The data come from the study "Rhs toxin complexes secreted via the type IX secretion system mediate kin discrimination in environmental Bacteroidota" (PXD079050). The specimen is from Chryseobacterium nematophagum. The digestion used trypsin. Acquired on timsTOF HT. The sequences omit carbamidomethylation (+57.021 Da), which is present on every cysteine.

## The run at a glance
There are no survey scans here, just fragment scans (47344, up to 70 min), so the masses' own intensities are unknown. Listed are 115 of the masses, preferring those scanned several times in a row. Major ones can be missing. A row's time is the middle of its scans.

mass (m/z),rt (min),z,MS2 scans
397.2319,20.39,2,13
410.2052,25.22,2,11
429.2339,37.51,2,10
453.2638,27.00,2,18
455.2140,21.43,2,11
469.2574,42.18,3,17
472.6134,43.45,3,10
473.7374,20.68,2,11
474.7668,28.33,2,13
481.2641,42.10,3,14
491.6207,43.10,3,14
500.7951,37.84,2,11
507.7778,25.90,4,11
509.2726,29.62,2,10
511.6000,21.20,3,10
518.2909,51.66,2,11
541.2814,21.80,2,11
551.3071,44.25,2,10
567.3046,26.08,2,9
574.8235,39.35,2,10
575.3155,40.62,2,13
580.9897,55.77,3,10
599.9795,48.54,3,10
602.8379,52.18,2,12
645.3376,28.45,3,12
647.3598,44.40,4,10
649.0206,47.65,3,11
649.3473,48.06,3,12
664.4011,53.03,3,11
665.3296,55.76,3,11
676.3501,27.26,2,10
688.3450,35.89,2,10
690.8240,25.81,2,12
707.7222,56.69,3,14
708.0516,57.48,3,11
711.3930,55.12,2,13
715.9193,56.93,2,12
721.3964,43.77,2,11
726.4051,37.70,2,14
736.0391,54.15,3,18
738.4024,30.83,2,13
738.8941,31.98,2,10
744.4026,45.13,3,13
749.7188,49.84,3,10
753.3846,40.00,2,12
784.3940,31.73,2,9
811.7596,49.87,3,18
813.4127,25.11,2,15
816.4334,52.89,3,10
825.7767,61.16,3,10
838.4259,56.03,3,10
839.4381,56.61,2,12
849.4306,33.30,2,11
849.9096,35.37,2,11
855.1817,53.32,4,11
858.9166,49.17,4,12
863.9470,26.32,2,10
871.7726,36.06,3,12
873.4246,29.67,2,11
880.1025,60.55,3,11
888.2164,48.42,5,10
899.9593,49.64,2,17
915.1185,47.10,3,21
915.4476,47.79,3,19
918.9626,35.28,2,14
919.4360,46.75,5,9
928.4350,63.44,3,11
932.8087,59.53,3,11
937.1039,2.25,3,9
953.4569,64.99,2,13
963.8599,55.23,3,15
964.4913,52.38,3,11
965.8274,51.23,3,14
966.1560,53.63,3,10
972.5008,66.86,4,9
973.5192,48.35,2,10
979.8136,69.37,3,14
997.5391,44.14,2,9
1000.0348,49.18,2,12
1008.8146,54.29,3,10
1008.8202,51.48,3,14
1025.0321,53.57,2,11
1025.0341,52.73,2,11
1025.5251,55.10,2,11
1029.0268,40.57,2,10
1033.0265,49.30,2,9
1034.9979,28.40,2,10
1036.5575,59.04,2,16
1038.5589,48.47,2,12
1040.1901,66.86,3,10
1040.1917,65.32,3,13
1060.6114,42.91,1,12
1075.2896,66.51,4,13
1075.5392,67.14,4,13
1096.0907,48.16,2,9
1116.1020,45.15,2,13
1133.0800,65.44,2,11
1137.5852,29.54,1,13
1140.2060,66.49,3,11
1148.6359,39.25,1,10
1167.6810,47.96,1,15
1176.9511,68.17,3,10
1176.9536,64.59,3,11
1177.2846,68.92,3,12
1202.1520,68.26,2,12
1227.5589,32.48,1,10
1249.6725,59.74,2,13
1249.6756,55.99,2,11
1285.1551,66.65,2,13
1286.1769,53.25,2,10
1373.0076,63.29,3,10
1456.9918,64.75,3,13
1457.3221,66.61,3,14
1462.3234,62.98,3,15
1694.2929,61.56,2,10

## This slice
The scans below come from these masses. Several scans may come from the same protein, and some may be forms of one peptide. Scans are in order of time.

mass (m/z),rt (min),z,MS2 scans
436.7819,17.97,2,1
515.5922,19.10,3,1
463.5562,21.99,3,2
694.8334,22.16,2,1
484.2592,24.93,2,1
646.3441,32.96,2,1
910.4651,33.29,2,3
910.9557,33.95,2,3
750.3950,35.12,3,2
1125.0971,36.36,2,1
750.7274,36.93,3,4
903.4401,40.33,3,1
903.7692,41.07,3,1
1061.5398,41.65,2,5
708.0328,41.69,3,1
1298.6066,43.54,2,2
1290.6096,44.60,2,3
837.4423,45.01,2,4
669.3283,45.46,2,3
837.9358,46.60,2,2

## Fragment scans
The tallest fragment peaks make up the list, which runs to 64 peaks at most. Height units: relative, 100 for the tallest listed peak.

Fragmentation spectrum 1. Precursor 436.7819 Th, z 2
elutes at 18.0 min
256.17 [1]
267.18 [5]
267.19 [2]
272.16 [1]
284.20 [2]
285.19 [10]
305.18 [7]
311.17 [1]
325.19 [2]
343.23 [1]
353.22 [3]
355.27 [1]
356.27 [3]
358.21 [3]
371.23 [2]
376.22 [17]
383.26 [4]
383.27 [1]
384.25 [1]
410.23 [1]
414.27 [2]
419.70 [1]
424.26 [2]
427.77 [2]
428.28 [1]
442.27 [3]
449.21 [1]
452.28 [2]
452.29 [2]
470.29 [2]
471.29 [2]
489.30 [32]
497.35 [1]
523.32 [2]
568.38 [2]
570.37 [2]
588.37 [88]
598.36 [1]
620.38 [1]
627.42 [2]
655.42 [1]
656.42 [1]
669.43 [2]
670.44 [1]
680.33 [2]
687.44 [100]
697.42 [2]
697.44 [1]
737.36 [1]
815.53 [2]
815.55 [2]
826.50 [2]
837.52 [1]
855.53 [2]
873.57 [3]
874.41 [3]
Annotated peaks: y3 at 305.18, y4 at 376.22, y5 at 489.30, y6 at 588.37, y7 at 687.44, y8 at 815.53, b3 at 285.19, b5 at 497.35, b6 at 568.38, b7 at 655.42, y4-H2O at 358.21, y5-H2O at 471.29, y6-H2O at 570.37, y7-H2O at 669.43, b3-H2O at 267.18, a7 at 627.42, precursor-H2O 2+ at 427.77, internal VIAS at 371.23
First choice: GKVVIASAK
P(correct): 99%
Protein: T9SS C-terminal target domain-containing protein (D1632_00030, A0A3M7LGI3)

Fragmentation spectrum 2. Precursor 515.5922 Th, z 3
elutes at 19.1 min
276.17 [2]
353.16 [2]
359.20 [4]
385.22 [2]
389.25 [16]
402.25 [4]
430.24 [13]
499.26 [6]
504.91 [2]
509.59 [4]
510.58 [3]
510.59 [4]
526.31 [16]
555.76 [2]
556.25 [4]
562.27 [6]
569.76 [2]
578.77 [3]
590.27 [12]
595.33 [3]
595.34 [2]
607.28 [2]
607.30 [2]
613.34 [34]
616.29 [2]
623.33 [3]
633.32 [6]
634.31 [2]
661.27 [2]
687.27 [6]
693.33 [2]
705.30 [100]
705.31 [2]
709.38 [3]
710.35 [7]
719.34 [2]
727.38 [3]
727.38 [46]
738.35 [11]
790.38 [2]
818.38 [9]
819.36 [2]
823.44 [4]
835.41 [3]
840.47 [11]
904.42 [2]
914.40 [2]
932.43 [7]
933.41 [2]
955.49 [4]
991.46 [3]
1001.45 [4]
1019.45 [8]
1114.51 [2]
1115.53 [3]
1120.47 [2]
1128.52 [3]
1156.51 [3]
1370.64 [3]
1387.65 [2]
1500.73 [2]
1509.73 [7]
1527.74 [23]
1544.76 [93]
Annotated peaks: y2 at 276.17, y3 at 389.25, y4 at 526.31, y5 at 613.34, y6 at 727.38, y7 at 840.47, y8 at 955.49, y9 at 1115.53, b3 at 359.20, b4 at 430.24, b5 at 590.27, b6 at 705.30, b6 2+ at 353.16, b7 at 818.38, b8 at 932.43, b9 at 1019.45, b10 at 1156.51, b10 2+ at 578.77, b12 at 1370.64, y5-H2O at 595.33, y6-H2O at 709.38, y6-NH3 at 710.35, y7-NH3 at 823.44, b9-H2O at 1001.45, b10-H2O 2+ at 569.76, a4 at 402.25, a5 at 562.27, a7 at 790.38, a9 at 991.46, a10 at 1128.52, precursor-H2O 3+ at 509.59, precursor at 1544.76
First choice: RTTACDINSHITR
P(correct): 99%
Protein: T9SS C-terminal target domain-containing protein (D1632_00030, A0A3M7LGI3)

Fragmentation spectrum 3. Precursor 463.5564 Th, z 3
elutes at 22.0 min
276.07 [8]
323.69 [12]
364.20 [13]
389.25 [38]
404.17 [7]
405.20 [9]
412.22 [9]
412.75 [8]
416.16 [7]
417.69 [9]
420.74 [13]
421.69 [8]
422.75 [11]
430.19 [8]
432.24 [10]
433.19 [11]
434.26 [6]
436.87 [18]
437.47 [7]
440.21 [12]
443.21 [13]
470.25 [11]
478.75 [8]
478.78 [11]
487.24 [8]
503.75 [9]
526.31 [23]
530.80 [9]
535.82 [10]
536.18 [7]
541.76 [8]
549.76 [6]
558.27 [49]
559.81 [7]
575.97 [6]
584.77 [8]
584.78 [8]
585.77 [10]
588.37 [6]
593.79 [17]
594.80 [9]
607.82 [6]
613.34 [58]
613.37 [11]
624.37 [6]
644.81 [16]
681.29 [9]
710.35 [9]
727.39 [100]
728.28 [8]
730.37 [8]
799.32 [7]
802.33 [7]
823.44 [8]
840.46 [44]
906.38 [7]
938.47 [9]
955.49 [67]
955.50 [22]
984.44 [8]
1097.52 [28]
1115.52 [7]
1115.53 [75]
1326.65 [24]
Relative to scan 2, this peptide measures about 156.11 Da lighter. Recurring here: scan 2's y3, y4, y5, y6, y7, y8 and y9.
Annotated peaks: y3 at 389.25, y4 at 526.31, y5 at 613.34, y6 at 727.39, y6 2+ at 364.20, y7 at 840.46, y7 2+ at 420.74, y8 at 955.49, y9 at 1115.53, y9 2+ at 558.27, y10 2+ at 593.79, y6-NH3 at 710.35, y7-NH3 at 823.44, y7-NH3 2+ at 412.22, y8-NH3 at 938.47, y9-H2O at 1097.52, y9-NH3 2+ at 549.76, y10-H2O 2+ at 584.78, b4-H2O at 416.16, internal DINS at 430.19
First choice: TTACDINSHITR
P(correct): 99%
Protein: T9SS C-terminal target domain-containing protein (D1632_00030, A0A3M7LGI3)

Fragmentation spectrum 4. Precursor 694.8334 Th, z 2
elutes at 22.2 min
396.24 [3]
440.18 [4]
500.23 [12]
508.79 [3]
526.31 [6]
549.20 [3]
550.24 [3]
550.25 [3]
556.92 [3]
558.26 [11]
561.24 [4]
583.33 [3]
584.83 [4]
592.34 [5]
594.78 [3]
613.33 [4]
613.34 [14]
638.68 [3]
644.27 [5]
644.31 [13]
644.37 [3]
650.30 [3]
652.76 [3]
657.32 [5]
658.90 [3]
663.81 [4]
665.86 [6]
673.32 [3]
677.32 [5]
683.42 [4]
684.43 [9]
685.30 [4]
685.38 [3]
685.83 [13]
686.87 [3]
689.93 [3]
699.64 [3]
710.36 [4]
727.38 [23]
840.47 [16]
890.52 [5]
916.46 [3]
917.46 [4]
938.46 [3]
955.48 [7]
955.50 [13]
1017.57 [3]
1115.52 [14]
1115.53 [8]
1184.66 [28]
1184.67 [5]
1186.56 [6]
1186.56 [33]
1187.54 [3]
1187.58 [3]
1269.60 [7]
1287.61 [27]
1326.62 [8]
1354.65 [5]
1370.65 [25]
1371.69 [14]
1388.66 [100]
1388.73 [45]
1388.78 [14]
The same neutral mass as scan 3, in a different charge state and at about the same time. Shared peaks include that scan's y4, y5, y6, y7, y8, y9 and y9 2+.
Annotated peaks: y4 at 526.31, y5 at 613.34, y6 at 727.38, y7 at 840.47, y8 at 955.50, y9 at 1115.53, y9 2+ at 558.26, y10 at 1186.56, y11 at 1287.61, y11 2+ at 644.31, b5 at 549.20, y6-NH3 at 710.36, y11-H2O at 1269.60, b6-H2O at 644.27, precursor-H2O 2+ at 685.83, precursor at 1388.66
First choice: TTACDINSHITR
P(correct): 99%
Protein: T9SS C-terminal target domain-containing protein (D1632_00030, A0A3M7LGI3)

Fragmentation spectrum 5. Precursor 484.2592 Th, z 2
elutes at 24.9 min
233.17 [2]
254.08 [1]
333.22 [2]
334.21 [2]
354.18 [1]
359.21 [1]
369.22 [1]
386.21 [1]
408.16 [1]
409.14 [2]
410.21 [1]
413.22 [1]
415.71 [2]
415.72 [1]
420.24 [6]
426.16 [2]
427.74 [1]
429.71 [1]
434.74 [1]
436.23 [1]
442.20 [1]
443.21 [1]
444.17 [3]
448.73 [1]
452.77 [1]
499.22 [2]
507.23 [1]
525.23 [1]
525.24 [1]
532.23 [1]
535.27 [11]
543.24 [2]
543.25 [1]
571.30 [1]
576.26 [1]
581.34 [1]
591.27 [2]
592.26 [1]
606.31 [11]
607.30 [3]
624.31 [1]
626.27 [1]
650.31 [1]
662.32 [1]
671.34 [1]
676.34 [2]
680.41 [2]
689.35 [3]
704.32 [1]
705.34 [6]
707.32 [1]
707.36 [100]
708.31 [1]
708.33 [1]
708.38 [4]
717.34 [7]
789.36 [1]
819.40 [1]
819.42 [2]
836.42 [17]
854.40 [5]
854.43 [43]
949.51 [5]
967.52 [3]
Annotated peaks: y3 at 333.22, y4 at 420.24, y5 at 535.27, y6 at 606.31, y7 at 707.36, y7 2+ at 354.18, y8 at 854.43, y7-H2O at 689.35, y8-H2O at 836.42, b7-H2O at 704.32, a2 at 233.17, a3 at 334.21
First choice: IFTADSSVK
P(correct): 99%
Protein: T9SS C-terminal target domain-containing protein (D1632_00030, A0A3M7LGI3)

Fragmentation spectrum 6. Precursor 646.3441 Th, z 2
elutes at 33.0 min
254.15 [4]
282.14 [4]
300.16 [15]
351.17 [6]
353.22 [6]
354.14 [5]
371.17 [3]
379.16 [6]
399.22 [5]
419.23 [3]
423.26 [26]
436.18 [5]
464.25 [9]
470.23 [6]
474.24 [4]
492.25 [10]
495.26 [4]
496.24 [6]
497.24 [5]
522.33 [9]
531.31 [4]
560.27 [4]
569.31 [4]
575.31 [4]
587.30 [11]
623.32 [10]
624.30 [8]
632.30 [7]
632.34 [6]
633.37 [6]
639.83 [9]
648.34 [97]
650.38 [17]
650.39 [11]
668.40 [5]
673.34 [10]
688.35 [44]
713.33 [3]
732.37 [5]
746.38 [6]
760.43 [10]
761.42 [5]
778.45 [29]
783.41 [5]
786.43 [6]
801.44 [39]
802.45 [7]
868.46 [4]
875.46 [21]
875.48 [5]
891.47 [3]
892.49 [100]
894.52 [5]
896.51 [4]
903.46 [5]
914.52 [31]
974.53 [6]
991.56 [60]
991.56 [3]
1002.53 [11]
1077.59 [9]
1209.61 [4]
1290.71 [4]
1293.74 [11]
Annotated peaks: y3 at 423.26, y4 at 522.33, y5 at 650.38, y6 at 778.45, y7 at 892.49, y8 at 991.56, y5-NH3 at 633.37, y6-NH3 at 761.42, y7-NH3 at 875.46, y8-NH3 at 974.53, internal NQQ at 371.17, internal VNQQ at 470.23
First choice: EGNVNQQVYLK
P(correct): 90%
Protein: a variant or close relative of T9SS C-terminal target domain-containing protein (D1632_00030, A0A3M7LGI3)

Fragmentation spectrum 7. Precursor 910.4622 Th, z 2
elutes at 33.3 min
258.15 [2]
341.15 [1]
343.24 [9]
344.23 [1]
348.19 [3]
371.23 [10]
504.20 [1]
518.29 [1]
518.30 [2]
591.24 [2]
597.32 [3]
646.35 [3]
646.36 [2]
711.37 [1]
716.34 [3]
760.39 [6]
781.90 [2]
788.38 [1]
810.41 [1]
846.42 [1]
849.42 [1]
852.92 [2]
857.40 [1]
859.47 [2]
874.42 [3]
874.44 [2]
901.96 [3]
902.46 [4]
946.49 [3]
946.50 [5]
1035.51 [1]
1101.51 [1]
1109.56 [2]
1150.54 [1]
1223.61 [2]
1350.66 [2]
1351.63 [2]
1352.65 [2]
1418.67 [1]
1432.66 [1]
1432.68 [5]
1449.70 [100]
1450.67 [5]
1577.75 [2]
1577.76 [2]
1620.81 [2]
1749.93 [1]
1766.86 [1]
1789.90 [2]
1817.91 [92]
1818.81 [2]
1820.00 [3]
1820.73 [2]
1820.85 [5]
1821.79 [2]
Annotated peaks: y3 at 348.19, y5 at 518.29, y7 at 646.35, y8 at 760.39, y9 at 859.47, y10 at 946.49, y11 at 1109.56, y12 at 1223.61, y13 at 1352.65, y14 at 1449.70, y15 2+ at 781.90, y16 2+ at 810.41, b3 at 258.15, b4 at 371.23, b6 at 597.32, b7 at 711.37, b8 at 874.44, y14-NH3 at 1432.68, y14-H2O 2+ at 716.34, b8-NH3 at 857.40, a4 at 343.24, precursor-NH3 2+ at 901.96, internal PEN at 341.15, internal PENYS at 591.24, precursor-NH3 2+ M+1 at 902.46
First choice: ISGIPENYSVNGAAVNSK
P(correct): 99%
Protein: T9SS C-terminal target domain-containing protein (D1632_00030, A0A3M7LGI3)

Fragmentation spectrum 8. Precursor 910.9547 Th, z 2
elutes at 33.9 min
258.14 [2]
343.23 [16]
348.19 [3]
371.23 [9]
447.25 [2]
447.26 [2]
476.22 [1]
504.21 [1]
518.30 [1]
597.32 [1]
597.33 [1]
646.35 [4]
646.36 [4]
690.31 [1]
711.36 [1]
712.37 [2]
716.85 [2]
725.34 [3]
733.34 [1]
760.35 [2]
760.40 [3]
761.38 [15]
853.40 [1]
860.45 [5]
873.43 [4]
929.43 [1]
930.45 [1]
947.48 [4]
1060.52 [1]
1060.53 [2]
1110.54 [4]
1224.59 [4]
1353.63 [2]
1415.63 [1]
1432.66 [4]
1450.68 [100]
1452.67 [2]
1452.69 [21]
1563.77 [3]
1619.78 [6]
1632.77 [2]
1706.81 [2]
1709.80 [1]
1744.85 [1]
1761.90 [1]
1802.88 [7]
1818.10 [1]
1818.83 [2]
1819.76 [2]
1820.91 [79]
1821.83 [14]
Against scan 7, this peptide measures about 0.98 Da heavier. Recurring here: scan 7's b3, b4, b6, b7, y3, y5 and y7. Moved by the same mass: scan 7's y8 to 761.38, y9 to 860.45, y10 to 947.48, y11 to 1110.54, y12 to 1224.59.
Annotated peaks: y3 at 348.19, y4 at 447.25, y5 at 518.30, y7 at 646.35, y8 at 761.38, y9 at 860.45, y10 at 947.48, y11 at 1110.54, y12 at 1224.59, y13 at 1353.63, y14 at 1450.68, y15 at 1563.77, b3 at 258.14, b4 at 371.23, b6 at 597.32, b7 at 711.36, b10 at 1060.53, y10-NH3 at 930.45, a4 at 343.23, precursor at 1820.91, internal PENY at 504.21, internal PENYSV at 690.31
First choice: ISGIPENYSVN(+0.98)GAAVNSK
P(correct): 99%
Protein: T9SS C-terminal target domain-containing protein (D1632_00030, A0A3M7LGI3)

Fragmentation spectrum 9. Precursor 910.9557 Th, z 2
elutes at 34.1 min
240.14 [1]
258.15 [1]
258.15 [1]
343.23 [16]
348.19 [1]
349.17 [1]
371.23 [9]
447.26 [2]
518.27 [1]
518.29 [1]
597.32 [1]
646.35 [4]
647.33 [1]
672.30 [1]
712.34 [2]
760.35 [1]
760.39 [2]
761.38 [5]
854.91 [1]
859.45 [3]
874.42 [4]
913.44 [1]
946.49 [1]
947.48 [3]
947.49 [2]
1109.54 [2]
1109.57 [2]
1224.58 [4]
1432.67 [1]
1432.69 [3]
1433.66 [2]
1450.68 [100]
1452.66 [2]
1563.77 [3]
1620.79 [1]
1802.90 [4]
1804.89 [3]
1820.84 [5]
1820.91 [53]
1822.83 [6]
Same precursor as scan 8 and at about the same time. A modification may sit on another residue here, which would move the fragments between the two sites. Recurring here: that scan's b6, y3, y4, y5, y7, y12, y14 and y15.
Annotated peaks: y3 at 348.19, y4 at 447.26, y5 at 518.29, y7 at 646.35, y8 at 760.39, y9 at 859.45, y10 at 946.49, y11 at 1109.57, y12 at 1224.58, y14 at 1450.68, y15 at 1563.77, y16 at 1620.79, b3 at 258.15, b4 at 371.23, b6 at 597.32, b7 at 712.34, y14-H2O at 1432.67, y14-NH3 at 1433.66, b3-H2O at 240.14, a4 at 343.23, precursor at 1820.91
First choice: ISGIPEN(+0.98)YSVNGAAVNSK
P(correct): 55%
Alternative assignments: ISGIPENYSVN(+0.98)GAAVNSK [45%]
Too few site-determining ions to place the modification firmly.
Protein: T9SS C-terminal target domain-containing protein (D1632_00030, A0A3M7LGI3)

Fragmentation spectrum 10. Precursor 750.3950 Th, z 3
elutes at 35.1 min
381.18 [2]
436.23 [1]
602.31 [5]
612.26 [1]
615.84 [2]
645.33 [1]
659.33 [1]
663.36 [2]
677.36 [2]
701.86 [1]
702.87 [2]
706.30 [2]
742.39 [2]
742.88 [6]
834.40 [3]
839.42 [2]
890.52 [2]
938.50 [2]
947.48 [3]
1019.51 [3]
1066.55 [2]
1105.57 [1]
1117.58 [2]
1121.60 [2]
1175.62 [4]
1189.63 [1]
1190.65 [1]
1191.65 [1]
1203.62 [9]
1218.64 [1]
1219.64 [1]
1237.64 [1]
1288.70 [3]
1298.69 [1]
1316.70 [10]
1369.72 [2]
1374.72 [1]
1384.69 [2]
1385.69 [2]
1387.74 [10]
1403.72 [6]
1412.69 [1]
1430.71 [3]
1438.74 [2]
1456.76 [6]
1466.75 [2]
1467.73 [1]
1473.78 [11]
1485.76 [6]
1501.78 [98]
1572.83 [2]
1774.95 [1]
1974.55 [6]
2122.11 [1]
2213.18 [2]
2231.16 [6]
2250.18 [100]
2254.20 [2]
Annotated peaks: y7 at 706.30, y8 at 834.40, y9 at 947.48, y11 at 1117.58, y12 2+ at 615.84, y15 at 1572.83, b6 at 677.36, b9 at 1019.51, b11 at 1189.63
First choice: KGTQYVVQDLGIIKDDASNGK
P(correct): 90%
Protein: T9SS C-terminal target domain-containing protein (D1632_00030, A0A3M7LGI3)

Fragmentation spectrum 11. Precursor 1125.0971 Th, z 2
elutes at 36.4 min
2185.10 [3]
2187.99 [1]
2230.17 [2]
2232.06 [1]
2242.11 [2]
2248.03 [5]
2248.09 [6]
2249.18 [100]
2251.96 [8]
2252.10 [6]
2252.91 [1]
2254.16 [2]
Annotated peaks: precursor at 2249.18
First choice: KGTQYVVQDLGIIKDDASNGK
P(correct): 60%
Alternative assignments: anything else [40%]
Protein: T9SS C-terminal target domain-containing protein (D1632_00030, A0A3M7LGI3), if the peptide is right

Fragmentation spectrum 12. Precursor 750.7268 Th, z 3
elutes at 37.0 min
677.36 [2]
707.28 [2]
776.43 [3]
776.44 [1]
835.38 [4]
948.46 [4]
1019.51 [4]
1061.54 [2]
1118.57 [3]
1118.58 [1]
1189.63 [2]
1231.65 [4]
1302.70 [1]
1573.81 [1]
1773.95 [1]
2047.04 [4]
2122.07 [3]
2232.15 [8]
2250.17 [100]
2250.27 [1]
Relative to scan 10, this peptide measures about 1.00 Da heavier. Shared peaks include that scan's b6, b9 and b11. Moved by the same mass: that scan's y7 to 707.28, y8 to 835.38, y9 to 948.46, y11 to 1118.57, y15 to 1573.81.
Annotated peaks: y7 at 707.28, y8 at 835.38, y9 at 948.46, y10 at 1061.54, y11 at 1118.57, y12 at 1231.65, y15 at 1573.81, y20 at 2122.07, b6 at 677.36, b7 at 776.43, b9 at 1019.51, b11 at 1189.63, b12 at 1302.70, b16 at 1773.95, b19 at 2047.04, precursor at 2250.17
First choice: KGTQYVVQDLGIIKDDASN(+0.98)GK
P(correct): 90%
Protein: T9SS C-terminal target domain-containing protein (D1632_00030, A0A3M7LGI3)

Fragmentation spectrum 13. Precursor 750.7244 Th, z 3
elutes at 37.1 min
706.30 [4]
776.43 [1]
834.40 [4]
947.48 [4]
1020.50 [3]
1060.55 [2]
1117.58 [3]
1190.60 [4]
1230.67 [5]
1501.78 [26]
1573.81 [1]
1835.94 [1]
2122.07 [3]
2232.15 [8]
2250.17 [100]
Same precursor as scan 12 and at about the same time. A modification may sit on another residue here, which would move the fragments between the two sites. Shared peaks include that scan's b7, y15 and y20.
Annotated peaks: y7 at 706.30, y8 at 834.40, y9 at 947.48, y11 at 1117.58, y12 at 1230.67, y15 at 1573.81, y17 at 1835.94, y20 at 2122.07, b7 at 776.43, b9 at 1020.50, b11 at 1190.60, precursor at 2250.17
First choice: KGTQYVVQ(+0.98)DLGIIKDDASNGK
P(correct): 95%
Protein: T9SS C-terminal target domain-containing protein (D1632_00030, A0A3M7LGI3)

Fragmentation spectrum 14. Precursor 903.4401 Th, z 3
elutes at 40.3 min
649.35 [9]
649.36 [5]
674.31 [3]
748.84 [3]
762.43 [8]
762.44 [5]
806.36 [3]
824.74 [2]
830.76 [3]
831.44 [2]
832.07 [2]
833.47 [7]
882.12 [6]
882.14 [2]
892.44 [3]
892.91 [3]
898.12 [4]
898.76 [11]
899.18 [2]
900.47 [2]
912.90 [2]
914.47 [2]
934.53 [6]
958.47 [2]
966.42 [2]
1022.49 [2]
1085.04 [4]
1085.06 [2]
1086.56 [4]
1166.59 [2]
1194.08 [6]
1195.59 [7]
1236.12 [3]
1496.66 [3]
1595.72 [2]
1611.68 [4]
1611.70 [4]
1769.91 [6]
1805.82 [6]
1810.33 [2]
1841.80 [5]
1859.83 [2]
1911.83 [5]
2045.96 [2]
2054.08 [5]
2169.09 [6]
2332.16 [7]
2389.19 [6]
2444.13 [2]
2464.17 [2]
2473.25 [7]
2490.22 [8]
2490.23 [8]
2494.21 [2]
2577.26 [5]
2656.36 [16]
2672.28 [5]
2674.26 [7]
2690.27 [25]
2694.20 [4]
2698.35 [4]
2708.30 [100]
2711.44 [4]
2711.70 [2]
Annotated peaks: y16 at 1769.91, y19 at 2054.08, y20 at 2169.09, y20 2+ at 1085.04, y21 at 2332.16, y21 2+ at 1166.59, y22 at 2389.19, y23 at 2490.23, y24 at 2577.26, precursor at 2708.30
First choice: MSTGYDGNIYATSNAGNQFLQISKK
P(correct): 90%
Protein: T9SS C-terminal target domain-containing protein (D1632_00030, A0A3M7LGI3)

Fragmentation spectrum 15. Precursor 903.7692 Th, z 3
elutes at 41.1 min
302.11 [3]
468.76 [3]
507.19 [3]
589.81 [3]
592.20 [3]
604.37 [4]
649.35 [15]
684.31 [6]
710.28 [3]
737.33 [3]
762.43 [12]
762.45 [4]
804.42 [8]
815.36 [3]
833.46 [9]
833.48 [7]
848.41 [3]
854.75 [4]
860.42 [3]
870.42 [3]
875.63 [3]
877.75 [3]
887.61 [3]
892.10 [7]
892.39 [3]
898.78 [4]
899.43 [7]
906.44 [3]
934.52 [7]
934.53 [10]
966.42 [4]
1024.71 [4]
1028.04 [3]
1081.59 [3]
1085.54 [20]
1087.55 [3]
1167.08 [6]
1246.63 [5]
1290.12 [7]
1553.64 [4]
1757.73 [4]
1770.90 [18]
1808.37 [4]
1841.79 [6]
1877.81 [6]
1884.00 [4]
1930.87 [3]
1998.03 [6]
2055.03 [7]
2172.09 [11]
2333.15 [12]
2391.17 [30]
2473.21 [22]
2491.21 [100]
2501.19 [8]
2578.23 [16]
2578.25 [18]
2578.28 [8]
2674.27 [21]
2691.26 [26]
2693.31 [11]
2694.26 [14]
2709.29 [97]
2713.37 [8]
Relative to scan 14, the neutral mass is about 0.99 Da heavier. Moved by the same mass, divided by the ion's charge: that scan's y16 to 1770.90, y19 to 2055.03, y20 2+ to 1085.54, y21 to 2333.15, y21 2+ to 1167.08.
Annotated peaks: y5 at 604.37, y15 2+ at 804.42, y16 at 1770.90, y17 at 1884.00, y18 at 1998.03, y19 at 2055.03, y19 2+ at 1028.04, y20 2+ at 1085.54, y21 at 2333.15, y21 2+ at 1167.08, y23 at 2491.21, y24 at 2578.25, y23-H2O at 2473.21, b3-H2O at 302.11, precursor at 2709.29
First choice: MSTGYDGNIYATSNAGNQFLQ(+0.98)ISKK
P(correct): 70%
Alternative assignments: MSTGYDGNIYATSNAGNQ(+0.98)FLQISKK [5%]; MSTGYDGNIYATSN(+0.98)AGNQFLQISKK [5%]; anything else [20%]
Too few site-determining ions to place the modification firmly.
Protein: T9SS C-terminal target domain-containing protein (D1632_00030, A0A3M7LGI3), if the peptide is right

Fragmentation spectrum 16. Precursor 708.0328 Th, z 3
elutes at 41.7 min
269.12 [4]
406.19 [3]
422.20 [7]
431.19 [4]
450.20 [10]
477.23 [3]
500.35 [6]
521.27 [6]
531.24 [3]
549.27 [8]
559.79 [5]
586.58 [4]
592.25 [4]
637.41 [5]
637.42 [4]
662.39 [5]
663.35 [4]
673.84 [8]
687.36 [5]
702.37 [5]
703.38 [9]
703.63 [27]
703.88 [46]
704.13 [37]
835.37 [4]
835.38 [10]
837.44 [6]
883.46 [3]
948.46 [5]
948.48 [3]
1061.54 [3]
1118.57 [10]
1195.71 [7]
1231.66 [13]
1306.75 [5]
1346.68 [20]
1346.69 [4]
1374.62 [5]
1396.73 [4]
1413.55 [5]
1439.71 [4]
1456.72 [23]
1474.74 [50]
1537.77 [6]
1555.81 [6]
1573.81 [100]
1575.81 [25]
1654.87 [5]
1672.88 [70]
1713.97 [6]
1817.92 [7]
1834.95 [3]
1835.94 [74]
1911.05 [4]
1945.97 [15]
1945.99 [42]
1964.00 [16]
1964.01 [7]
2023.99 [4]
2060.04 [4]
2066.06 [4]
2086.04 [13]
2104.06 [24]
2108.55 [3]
Compared with scan 12, this peptide measures about 128.08 Da lighter. Shared peaks include that scan's y8, y9, y11, y12 and y15. Shifted by that mass: that scan's b11 to 1061.54 (b10 here).
Annotated peaks: y4 at 406.19, y5 at 477.23, y6 at 592.25, y8 at 835.38, y9 at 948.46, y11 at 1118.57, y11 2+ at 559.79, y12 at 1231.66, y13 at 1346.68, y13 2+ at 673.84, y14 at 1474.74, y15 at 1573.81, y16 at 1672.88, y17 at 1835.94, y18 at 1964.00, b4 at 450.20, b5 at 549.27, b10 at 1061.54, y14-H2O at 1456.72, y15-H2O at 1555.81, y16-H2O at 1654.87, y17-H2O at 1817.92, y18-H2O at 1945.99, b3-H2O at 269.12, a4 at 422.20, a5 at 521.27
First choice: GTQYVVQDLGIIKDDASN(+0.98)GK
P(correct): 95%
Protein: T9SS C-terminal target domain-containing protein (D1632_00030, A0A3M7LGI3)

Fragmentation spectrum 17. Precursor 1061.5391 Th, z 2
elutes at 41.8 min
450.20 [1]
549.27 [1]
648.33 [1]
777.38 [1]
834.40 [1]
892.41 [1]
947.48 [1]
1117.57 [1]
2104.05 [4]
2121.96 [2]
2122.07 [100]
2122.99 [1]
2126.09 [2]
Against scan 13, this peptide measures about 128.09 Da lighter. The peaks in common include scan 13's y8, y9 and y11. Moved by the same mass: scan 13's b7 to 648.33 (b6 here), b9 to 892.41 (b8 here).
Annotated peaks: y8 at 834.40, y9 at 947.48, y11 at 1117.57, b4 at 450.20, b5 at 549.27, b6 at 648.33, b7 at 777.38, b8 at 892.41, precursor at 2122.07
First choice: GTQYVVQ(+0.98)DLGIIKDDASNGK
P(correct): 90%
Protein: T9SS C-terminal target domain-containing protein (D1632_00030, A0A3M7LGI3)

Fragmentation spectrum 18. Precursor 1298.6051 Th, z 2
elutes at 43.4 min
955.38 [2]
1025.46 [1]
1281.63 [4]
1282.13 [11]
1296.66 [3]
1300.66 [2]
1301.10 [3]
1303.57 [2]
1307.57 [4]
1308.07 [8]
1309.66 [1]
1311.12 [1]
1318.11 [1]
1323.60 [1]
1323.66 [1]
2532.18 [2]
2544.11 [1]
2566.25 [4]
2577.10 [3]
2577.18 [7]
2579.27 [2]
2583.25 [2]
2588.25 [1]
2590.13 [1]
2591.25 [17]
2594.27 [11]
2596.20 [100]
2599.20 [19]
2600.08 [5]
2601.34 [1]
Annotated peaks: b9 at 955.38, precursor at 2596.20
First choice: M(+15.99)STGYDGNIYATSNAGNQFLQISK
P(correct): 60%
Alternative assignments: anything else [40%]
Protein: T9SS C-terminal target domain-containing protein (D1632_00030, A0A3M7LGI3), if the peptide is right

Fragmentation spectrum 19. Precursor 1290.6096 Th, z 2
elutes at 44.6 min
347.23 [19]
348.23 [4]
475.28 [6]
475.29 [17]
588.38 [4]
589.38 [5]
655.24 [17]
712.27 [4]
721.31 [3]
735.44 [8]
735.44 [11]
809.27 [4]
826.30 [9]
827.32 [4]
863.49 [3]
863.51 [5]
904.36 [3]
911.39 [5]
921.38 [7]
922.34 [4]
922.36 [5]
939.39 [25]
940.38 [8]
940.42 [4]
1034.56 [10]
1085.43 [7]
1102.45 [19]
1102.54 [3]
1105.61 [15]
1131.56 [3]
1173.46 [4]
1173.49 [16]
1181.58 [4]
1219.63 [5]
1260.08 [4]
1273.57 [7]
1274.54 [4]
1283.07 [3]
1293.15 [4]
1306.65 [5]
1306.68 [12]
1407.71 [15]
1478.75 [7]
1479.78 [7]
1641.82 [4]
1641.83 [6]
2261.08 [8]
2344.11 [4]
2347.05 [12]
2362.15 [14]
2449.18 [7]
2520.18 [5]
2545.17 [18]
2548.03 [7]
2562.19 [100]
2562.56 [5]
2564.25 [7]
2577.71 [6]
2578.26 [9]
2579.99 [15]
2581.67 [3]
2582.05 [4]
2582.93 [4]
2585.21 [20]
Against scan 14, the neutral mass is about 128.09 Da lighter. Moved by the same mass, divided by the ion's charge: scan 14's y16 to 1641.82 (y15 here), y21 2+ to 1102.54 (y20 2+ here), y22 to 2261.08 (y21 here), y23 to 2362.15 (y22 here), y24 to 2449.18 (y23 here).
Annotated peaks: y3 at 347.23, y4 at 475.29, y5 at 588.38, y6 at 735.44, y7 at 863.49, y9 at 1034.56, y10 at 1105.61, y11 at 1219.63, y12 at 1306.68, y13 at 1407.71, y14 at 1478.75, y15 at 1641.82, y20 2+ at 1102.54, y21 at 2261.08, y22 at 2362.15, y22 2+ at 1181.58, y23 at 2449.18, b6 at 655.24, b7 at 712.27, b8 at 826.30, b9 at 939.39, b10 at 1102.45, b11 at 1173.49, b12 at 1274.54, b22 at 2347.05, y22-H2O at 2344.11, b8-NH3 at 809.27, b9-H2O at 921.38, b9-NH3 at 922.36, b10-NH3 at 1085.43, a9 at 911.39
First choice: MSTGYDGNIYATSNAGNQFLQISK
P(correct): 99%
Protein: T9SS C-terminal target domain-containing protein (D1632_00030, A0A3M7LGI3)

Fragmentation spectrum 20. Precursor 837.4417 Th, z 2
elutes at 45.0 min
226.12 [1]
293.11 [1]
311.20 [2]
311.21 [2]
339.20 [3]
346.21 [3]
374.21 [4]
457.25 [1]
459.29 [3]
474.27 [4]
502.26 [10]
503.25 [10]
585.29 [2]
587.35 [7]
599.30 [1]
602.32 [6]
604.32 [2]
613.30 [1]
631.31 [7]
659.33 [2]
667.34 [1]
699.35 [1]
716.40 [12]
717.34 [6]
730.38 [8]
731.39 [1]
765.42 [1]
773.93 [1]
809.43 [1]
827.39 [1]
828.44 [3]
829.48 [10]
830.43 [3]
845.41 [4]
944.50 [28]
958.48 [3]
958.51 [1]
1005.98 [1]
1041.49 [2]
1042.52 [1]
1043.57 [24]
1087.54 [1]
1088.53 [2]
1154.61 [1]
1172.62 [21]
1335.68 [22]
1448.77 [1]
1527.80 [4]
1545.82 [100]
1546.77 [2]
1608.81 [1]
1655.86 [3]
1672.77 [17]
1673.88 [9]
Annotated peaks: y3 at 346.21, y4 at 459.29, y5 at 587.35, y6 at 716.40, y7 at 829.48, y8 at 944.50, y9 at 1043.57, y10 at 1172.62, y11 at 1335.68, y12 at 1448.77, y13 at 1545.82, b3 at 226.12, b4 at 339.20, b5 at 502.26, b6 at 631.31, b7 at 730.38, b8 at 845.41, b9 at 958.48, b10 at 1087.54, y10-H2O at 1154.61, y11-H2O 2+ at 659.33, b6-H2O at 613.30, b8-H2O at 827.39, a5 at 474.27, precursor-H2O 2+ at 828.44, precursor at 1673.88, internal YE at 293.11, internal PLY at 374.21, internal PLYE at 503.25, internal PLYEV at 602.32, internal PLYEVD at 717.34
First choice: GAPLYEVDIEQLQAK
P(correct): 99%
Protein: T9SS C-terminal target domain-containing protein (D1632_00030, A0A3M7LGI3)

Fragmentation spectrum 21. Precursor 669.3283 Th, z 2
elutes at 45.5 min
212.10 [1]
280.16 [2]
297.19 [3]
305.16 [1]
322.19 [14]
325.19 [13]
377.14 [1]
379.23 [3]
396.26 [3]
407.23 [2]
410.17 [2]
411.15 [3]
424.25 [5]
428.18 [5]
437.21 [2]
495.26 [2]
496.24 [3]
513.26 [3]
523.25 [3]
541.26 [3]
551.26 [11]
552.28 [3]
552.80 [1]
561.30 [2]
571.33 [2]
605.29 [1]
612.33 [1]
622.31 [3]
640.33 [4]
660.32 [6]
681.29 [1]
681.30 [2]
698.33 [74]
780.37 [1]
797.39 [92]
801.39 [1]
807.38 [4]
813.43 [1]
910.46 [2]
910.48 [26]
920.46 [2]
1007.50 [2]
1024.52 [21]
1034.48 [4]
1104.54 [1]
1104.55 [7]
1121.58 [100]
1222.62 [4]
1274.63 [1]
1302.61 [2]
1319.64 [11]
Annotated peaks: y2 at 322.19, y3 at 437.21, y4 at 551.26, y5 at 698.33, y6 at 797.39, y7 at 910.48, y8 at 1024.52, y9 at 1121.58, y10 at 1222.62, b4 at 428.18, b5 at 541.26, b6 at 640.33, y2-NH3 at 305.16, y5-NH3 at 681.30, y6-NH3 at 780.37, y8-NH3 at 1007.50, y9-NH3 at 1104.55, y9-H2O 2+ at 552.28, b4-H2O at 410.17, b4-NH3 at 411.15, b5-H2O at 523.25, b6-H2O at 622.31, a5 at 513.26, a6 at 612.33, precursor-H2O 2+ at 660.32, internal PN at 212.10, internal PNI at 325.19, internal PNIV at 424.25
First choice: DTPNIVFNDFR
P(correct): 99%
Protein: T9SS C-terminal target domain-containing protein (D1632_00030, A0A3M7LGI3)

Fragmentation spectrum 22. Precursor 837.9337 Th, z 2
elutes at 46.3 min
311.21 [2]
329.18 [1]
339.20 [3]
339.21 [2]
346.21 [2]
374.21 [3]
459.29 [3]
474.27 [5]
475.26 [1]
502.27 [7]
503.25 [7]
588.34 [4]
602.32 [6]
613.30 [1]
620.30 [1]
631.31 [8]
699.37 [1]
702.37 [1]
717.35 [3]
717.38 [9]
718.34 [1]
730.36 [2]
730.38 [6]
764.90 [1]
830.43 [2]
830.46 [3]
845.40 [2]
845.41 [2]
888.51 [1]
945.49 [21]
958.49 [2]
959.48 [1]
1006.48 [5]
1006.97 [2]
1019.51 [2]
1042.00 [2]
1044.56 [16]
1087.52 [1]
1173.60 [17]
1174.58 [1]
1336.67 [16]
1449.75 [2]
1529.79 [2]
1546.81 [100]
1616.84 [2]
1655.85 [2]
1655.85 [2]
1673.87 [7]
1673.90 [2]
Against scan 20, this peptide measures about 0.98 Da heavier. Shared peaks include scan 20's b4, b5, b6, b7, b8, b9, y3 and y4. Shifted by that mass: that scan's y5 to 588.34, y6 to 717.38, y7 to 830.46, y8 to 945.49, y9 to 1044.56.
Annotated peaks: y3 at 346.21, y4 at 459.29, y5 at 588.34, y6 at 717.38, y7 at 830.46, y8 at 945.49, y9 at 1044.56, y10 at 1173.60, y11 at 1336.67, y12 at 1449.75, y13 at 1546.81, b4 at 339.20, b5 at 502.27, b6 at 631.31, b7 at 730.38, b8 at 845.40, b9 at 958.49, y3-NH3 at 329.18, y6-H2O at 699.37, y13-NH3 at 1529.79, y13-H2O 2+ at 764.90, b6-H2O at 613.30, a4 at 311.21, a5 at 474.27, internal PLY at 374.21, internal PLYE at 503.25, internal PLYEV at 602.32, internal PLYEVD at 717.35
First choice: GAPLYEVDIEQ(+0.98)LQAK
P(correct): 98%
Protein: T9SS C-terminal target domain-containing protein (D1632_00030, A0A3M7LGI3)

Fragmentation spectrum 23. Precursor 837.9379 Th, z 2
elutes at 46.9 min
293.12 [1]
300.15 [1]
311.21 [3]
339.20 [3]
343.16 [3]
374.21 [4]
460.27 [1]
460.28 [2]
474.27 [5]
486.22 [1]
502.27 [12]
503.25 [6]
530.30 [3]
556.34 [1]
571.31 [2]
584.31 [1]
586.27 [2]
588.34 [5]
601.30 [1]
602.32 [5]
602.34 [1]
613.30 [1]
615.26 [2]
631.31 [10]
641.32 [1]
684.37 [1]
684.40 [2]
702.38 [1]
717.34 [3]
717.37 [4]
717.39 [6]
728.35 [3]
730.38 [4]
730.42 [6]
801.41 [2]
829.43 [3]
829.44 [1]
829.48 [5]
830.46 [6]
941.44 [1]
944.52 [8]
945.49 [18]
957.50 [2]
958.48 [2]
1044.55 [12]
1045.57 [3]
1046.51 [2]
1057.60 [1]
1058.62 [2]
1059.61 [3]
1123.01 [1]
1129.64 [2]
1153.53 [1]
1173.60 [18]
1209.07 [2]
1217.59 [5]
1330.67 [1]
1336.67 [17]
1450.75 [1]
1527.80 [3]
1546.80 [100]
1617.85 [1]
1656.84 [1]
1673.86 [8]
The same precursor as scan 22. A modification may sit on another residue here, which would move the fragments between the two sites. The peaks in common include that scan's y5, y6, y7, y8, y9, y10, y11 and y13.
Annotated peaks: y4 at 460.27, y5 at 588.34, y6 at 717.37, y7 at 830.46, y8 at 945.49, y9 at 1044.55, y10 at 1173.60, y11 at 1336.67, y13 at 1546.80, y14 at 1617.85, b4 at 339.20, b5 at 502.27, b6 at 631.31, b7 at 730.38, b9 at 958.48, y5-NH3 at 571.31, b6-H2O at 613.30, a4 at 311.21, a5 at 474.27, a7 at 702.38, precursor-NH3 2+ at 829.43, internal YE at 293.12, internal PLY at 374.21, internal DIEQ at 486.22, internal PLYE at 503.25, internal PLYEV at 602.32, internal PLYEVD at 717.34
First choice: GAPLYEVDIEQLQ(+0.98)AK
P(correct): 95%
Protein: T9SS C-terminal target domain-containing protein (D1632_00030, A0A3M7LGI3)

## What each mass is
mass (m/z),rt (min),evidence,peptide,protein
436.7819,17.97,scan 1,GKVVIASAK,T9SS C-terminal target domain-containing protein (A0A3M7LGI3)
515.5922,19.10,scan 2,RTTACDINSHITR,T9SS C-terminal target domain-containing protein (A0A3M7LGI3)
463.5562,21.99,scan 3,TTACDINSHITR,T9SS C-terminal target domain-containing protein (A0A3M7LGI3)
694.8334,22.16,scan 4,TTACDINSHITR,T9SS C-terminal target domain-containing protein (A0A3M7LGI3)
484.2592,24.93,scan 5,IFTADSSVK,T9SS C-terminal target domain-containing protein (A0A3M7LGI3)
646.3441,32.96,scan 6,EGNVNQQVYLK,a variant or close relative of T9SS C-terminal target domain-containing protein (A0A3M7LGI3)
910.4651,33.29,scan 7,ISGIPENYSVNGAAVNSK,T9SS C-terminal target domain-containing protein (A0A3M7LGI3)
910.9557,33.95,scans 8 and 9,ISGIPENYSVN(+0.98)GAAVNSK,T9SS C-terminal target domain-containing protein (A0A3M7LGI3)
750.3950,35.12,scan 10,KGTQYVVQDLGIIKDDASNGK,T9SS C-terminal target domain-containing protein (A0A3M7LGI3)
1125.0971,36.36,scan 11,KGTQYVVQDLGIIKDDASNGK (uncertain),"T9SS C-terminal target domain-containing protein (A0A3M7LGI3), if the peptide is right"
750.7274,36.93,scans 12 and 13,KGTQYVVQ(+0.98)DLGIIKDDASNGK,T9SS C-terminal target domain-containing protein (A0A3M7LGI3)
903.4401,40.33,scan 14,MSTGYDGNIYATSNAGNQFLQISKK,T9SS C-terminal target domain-containing protein (A0A3M7LGI3)
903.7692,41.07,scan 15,MSTGYDGNIYATSNAGNQFLQ(+0.98)ISKK (uncertain),"T9SS C-terminal target domain-containing protein (A0A3M7LGI3), if the peptide is right"
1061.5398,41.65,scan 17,GTQYVVQ(+0.98)DLGIIKDDASNGK,T9SS C-terminal target domain-containing protein (A0A3M7LGI3)
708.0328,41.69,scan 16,GTQYVVQDLGIIKDDASN(+0.98)GK,T9SS C-terminal target domain-containing protein (A0A3M7LGI3)
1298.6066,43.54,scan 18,M(+15.99)STGYDGNIYATSNAGNQFLQISK (uncertain),"T9SS C-terminal target domain-containing protein (A0A3M7LGI3), if the peptide is right"
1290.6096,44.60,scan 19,MSTGYDGNIYATSNAGNQFLQISK,T9SS C-terminal target domain-containing protein (A0A3M7LGI3)
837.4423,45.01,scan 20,GAPLYEVDIEQLQAK,T9SS C-terminal target domain-containing protein (A0A3M7LGI3)
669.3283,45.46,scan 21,DTPNIVFNDFR,T9SS C-terminal target domain-containing protein (A0A3M7LGI3)
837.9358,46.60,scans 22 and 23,GAPLYEVDIEQ(+0.98)LQAK,T9SS C-terminal target domain-containing protein (A0A3M7LGI3)

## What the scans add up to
- Scans 1, 2, 3, 4, 5, 6, 7, 8, 9, 10, 12, 13, 14, 16, 17, 19, 20, 21, 22 and 23: 12 peptides of T9SS C-terminal target domain-containing protein (D1632_00030, A0A3M7LGI3) or of its close relatives. Scans 11, 15 and 18 may belong here too.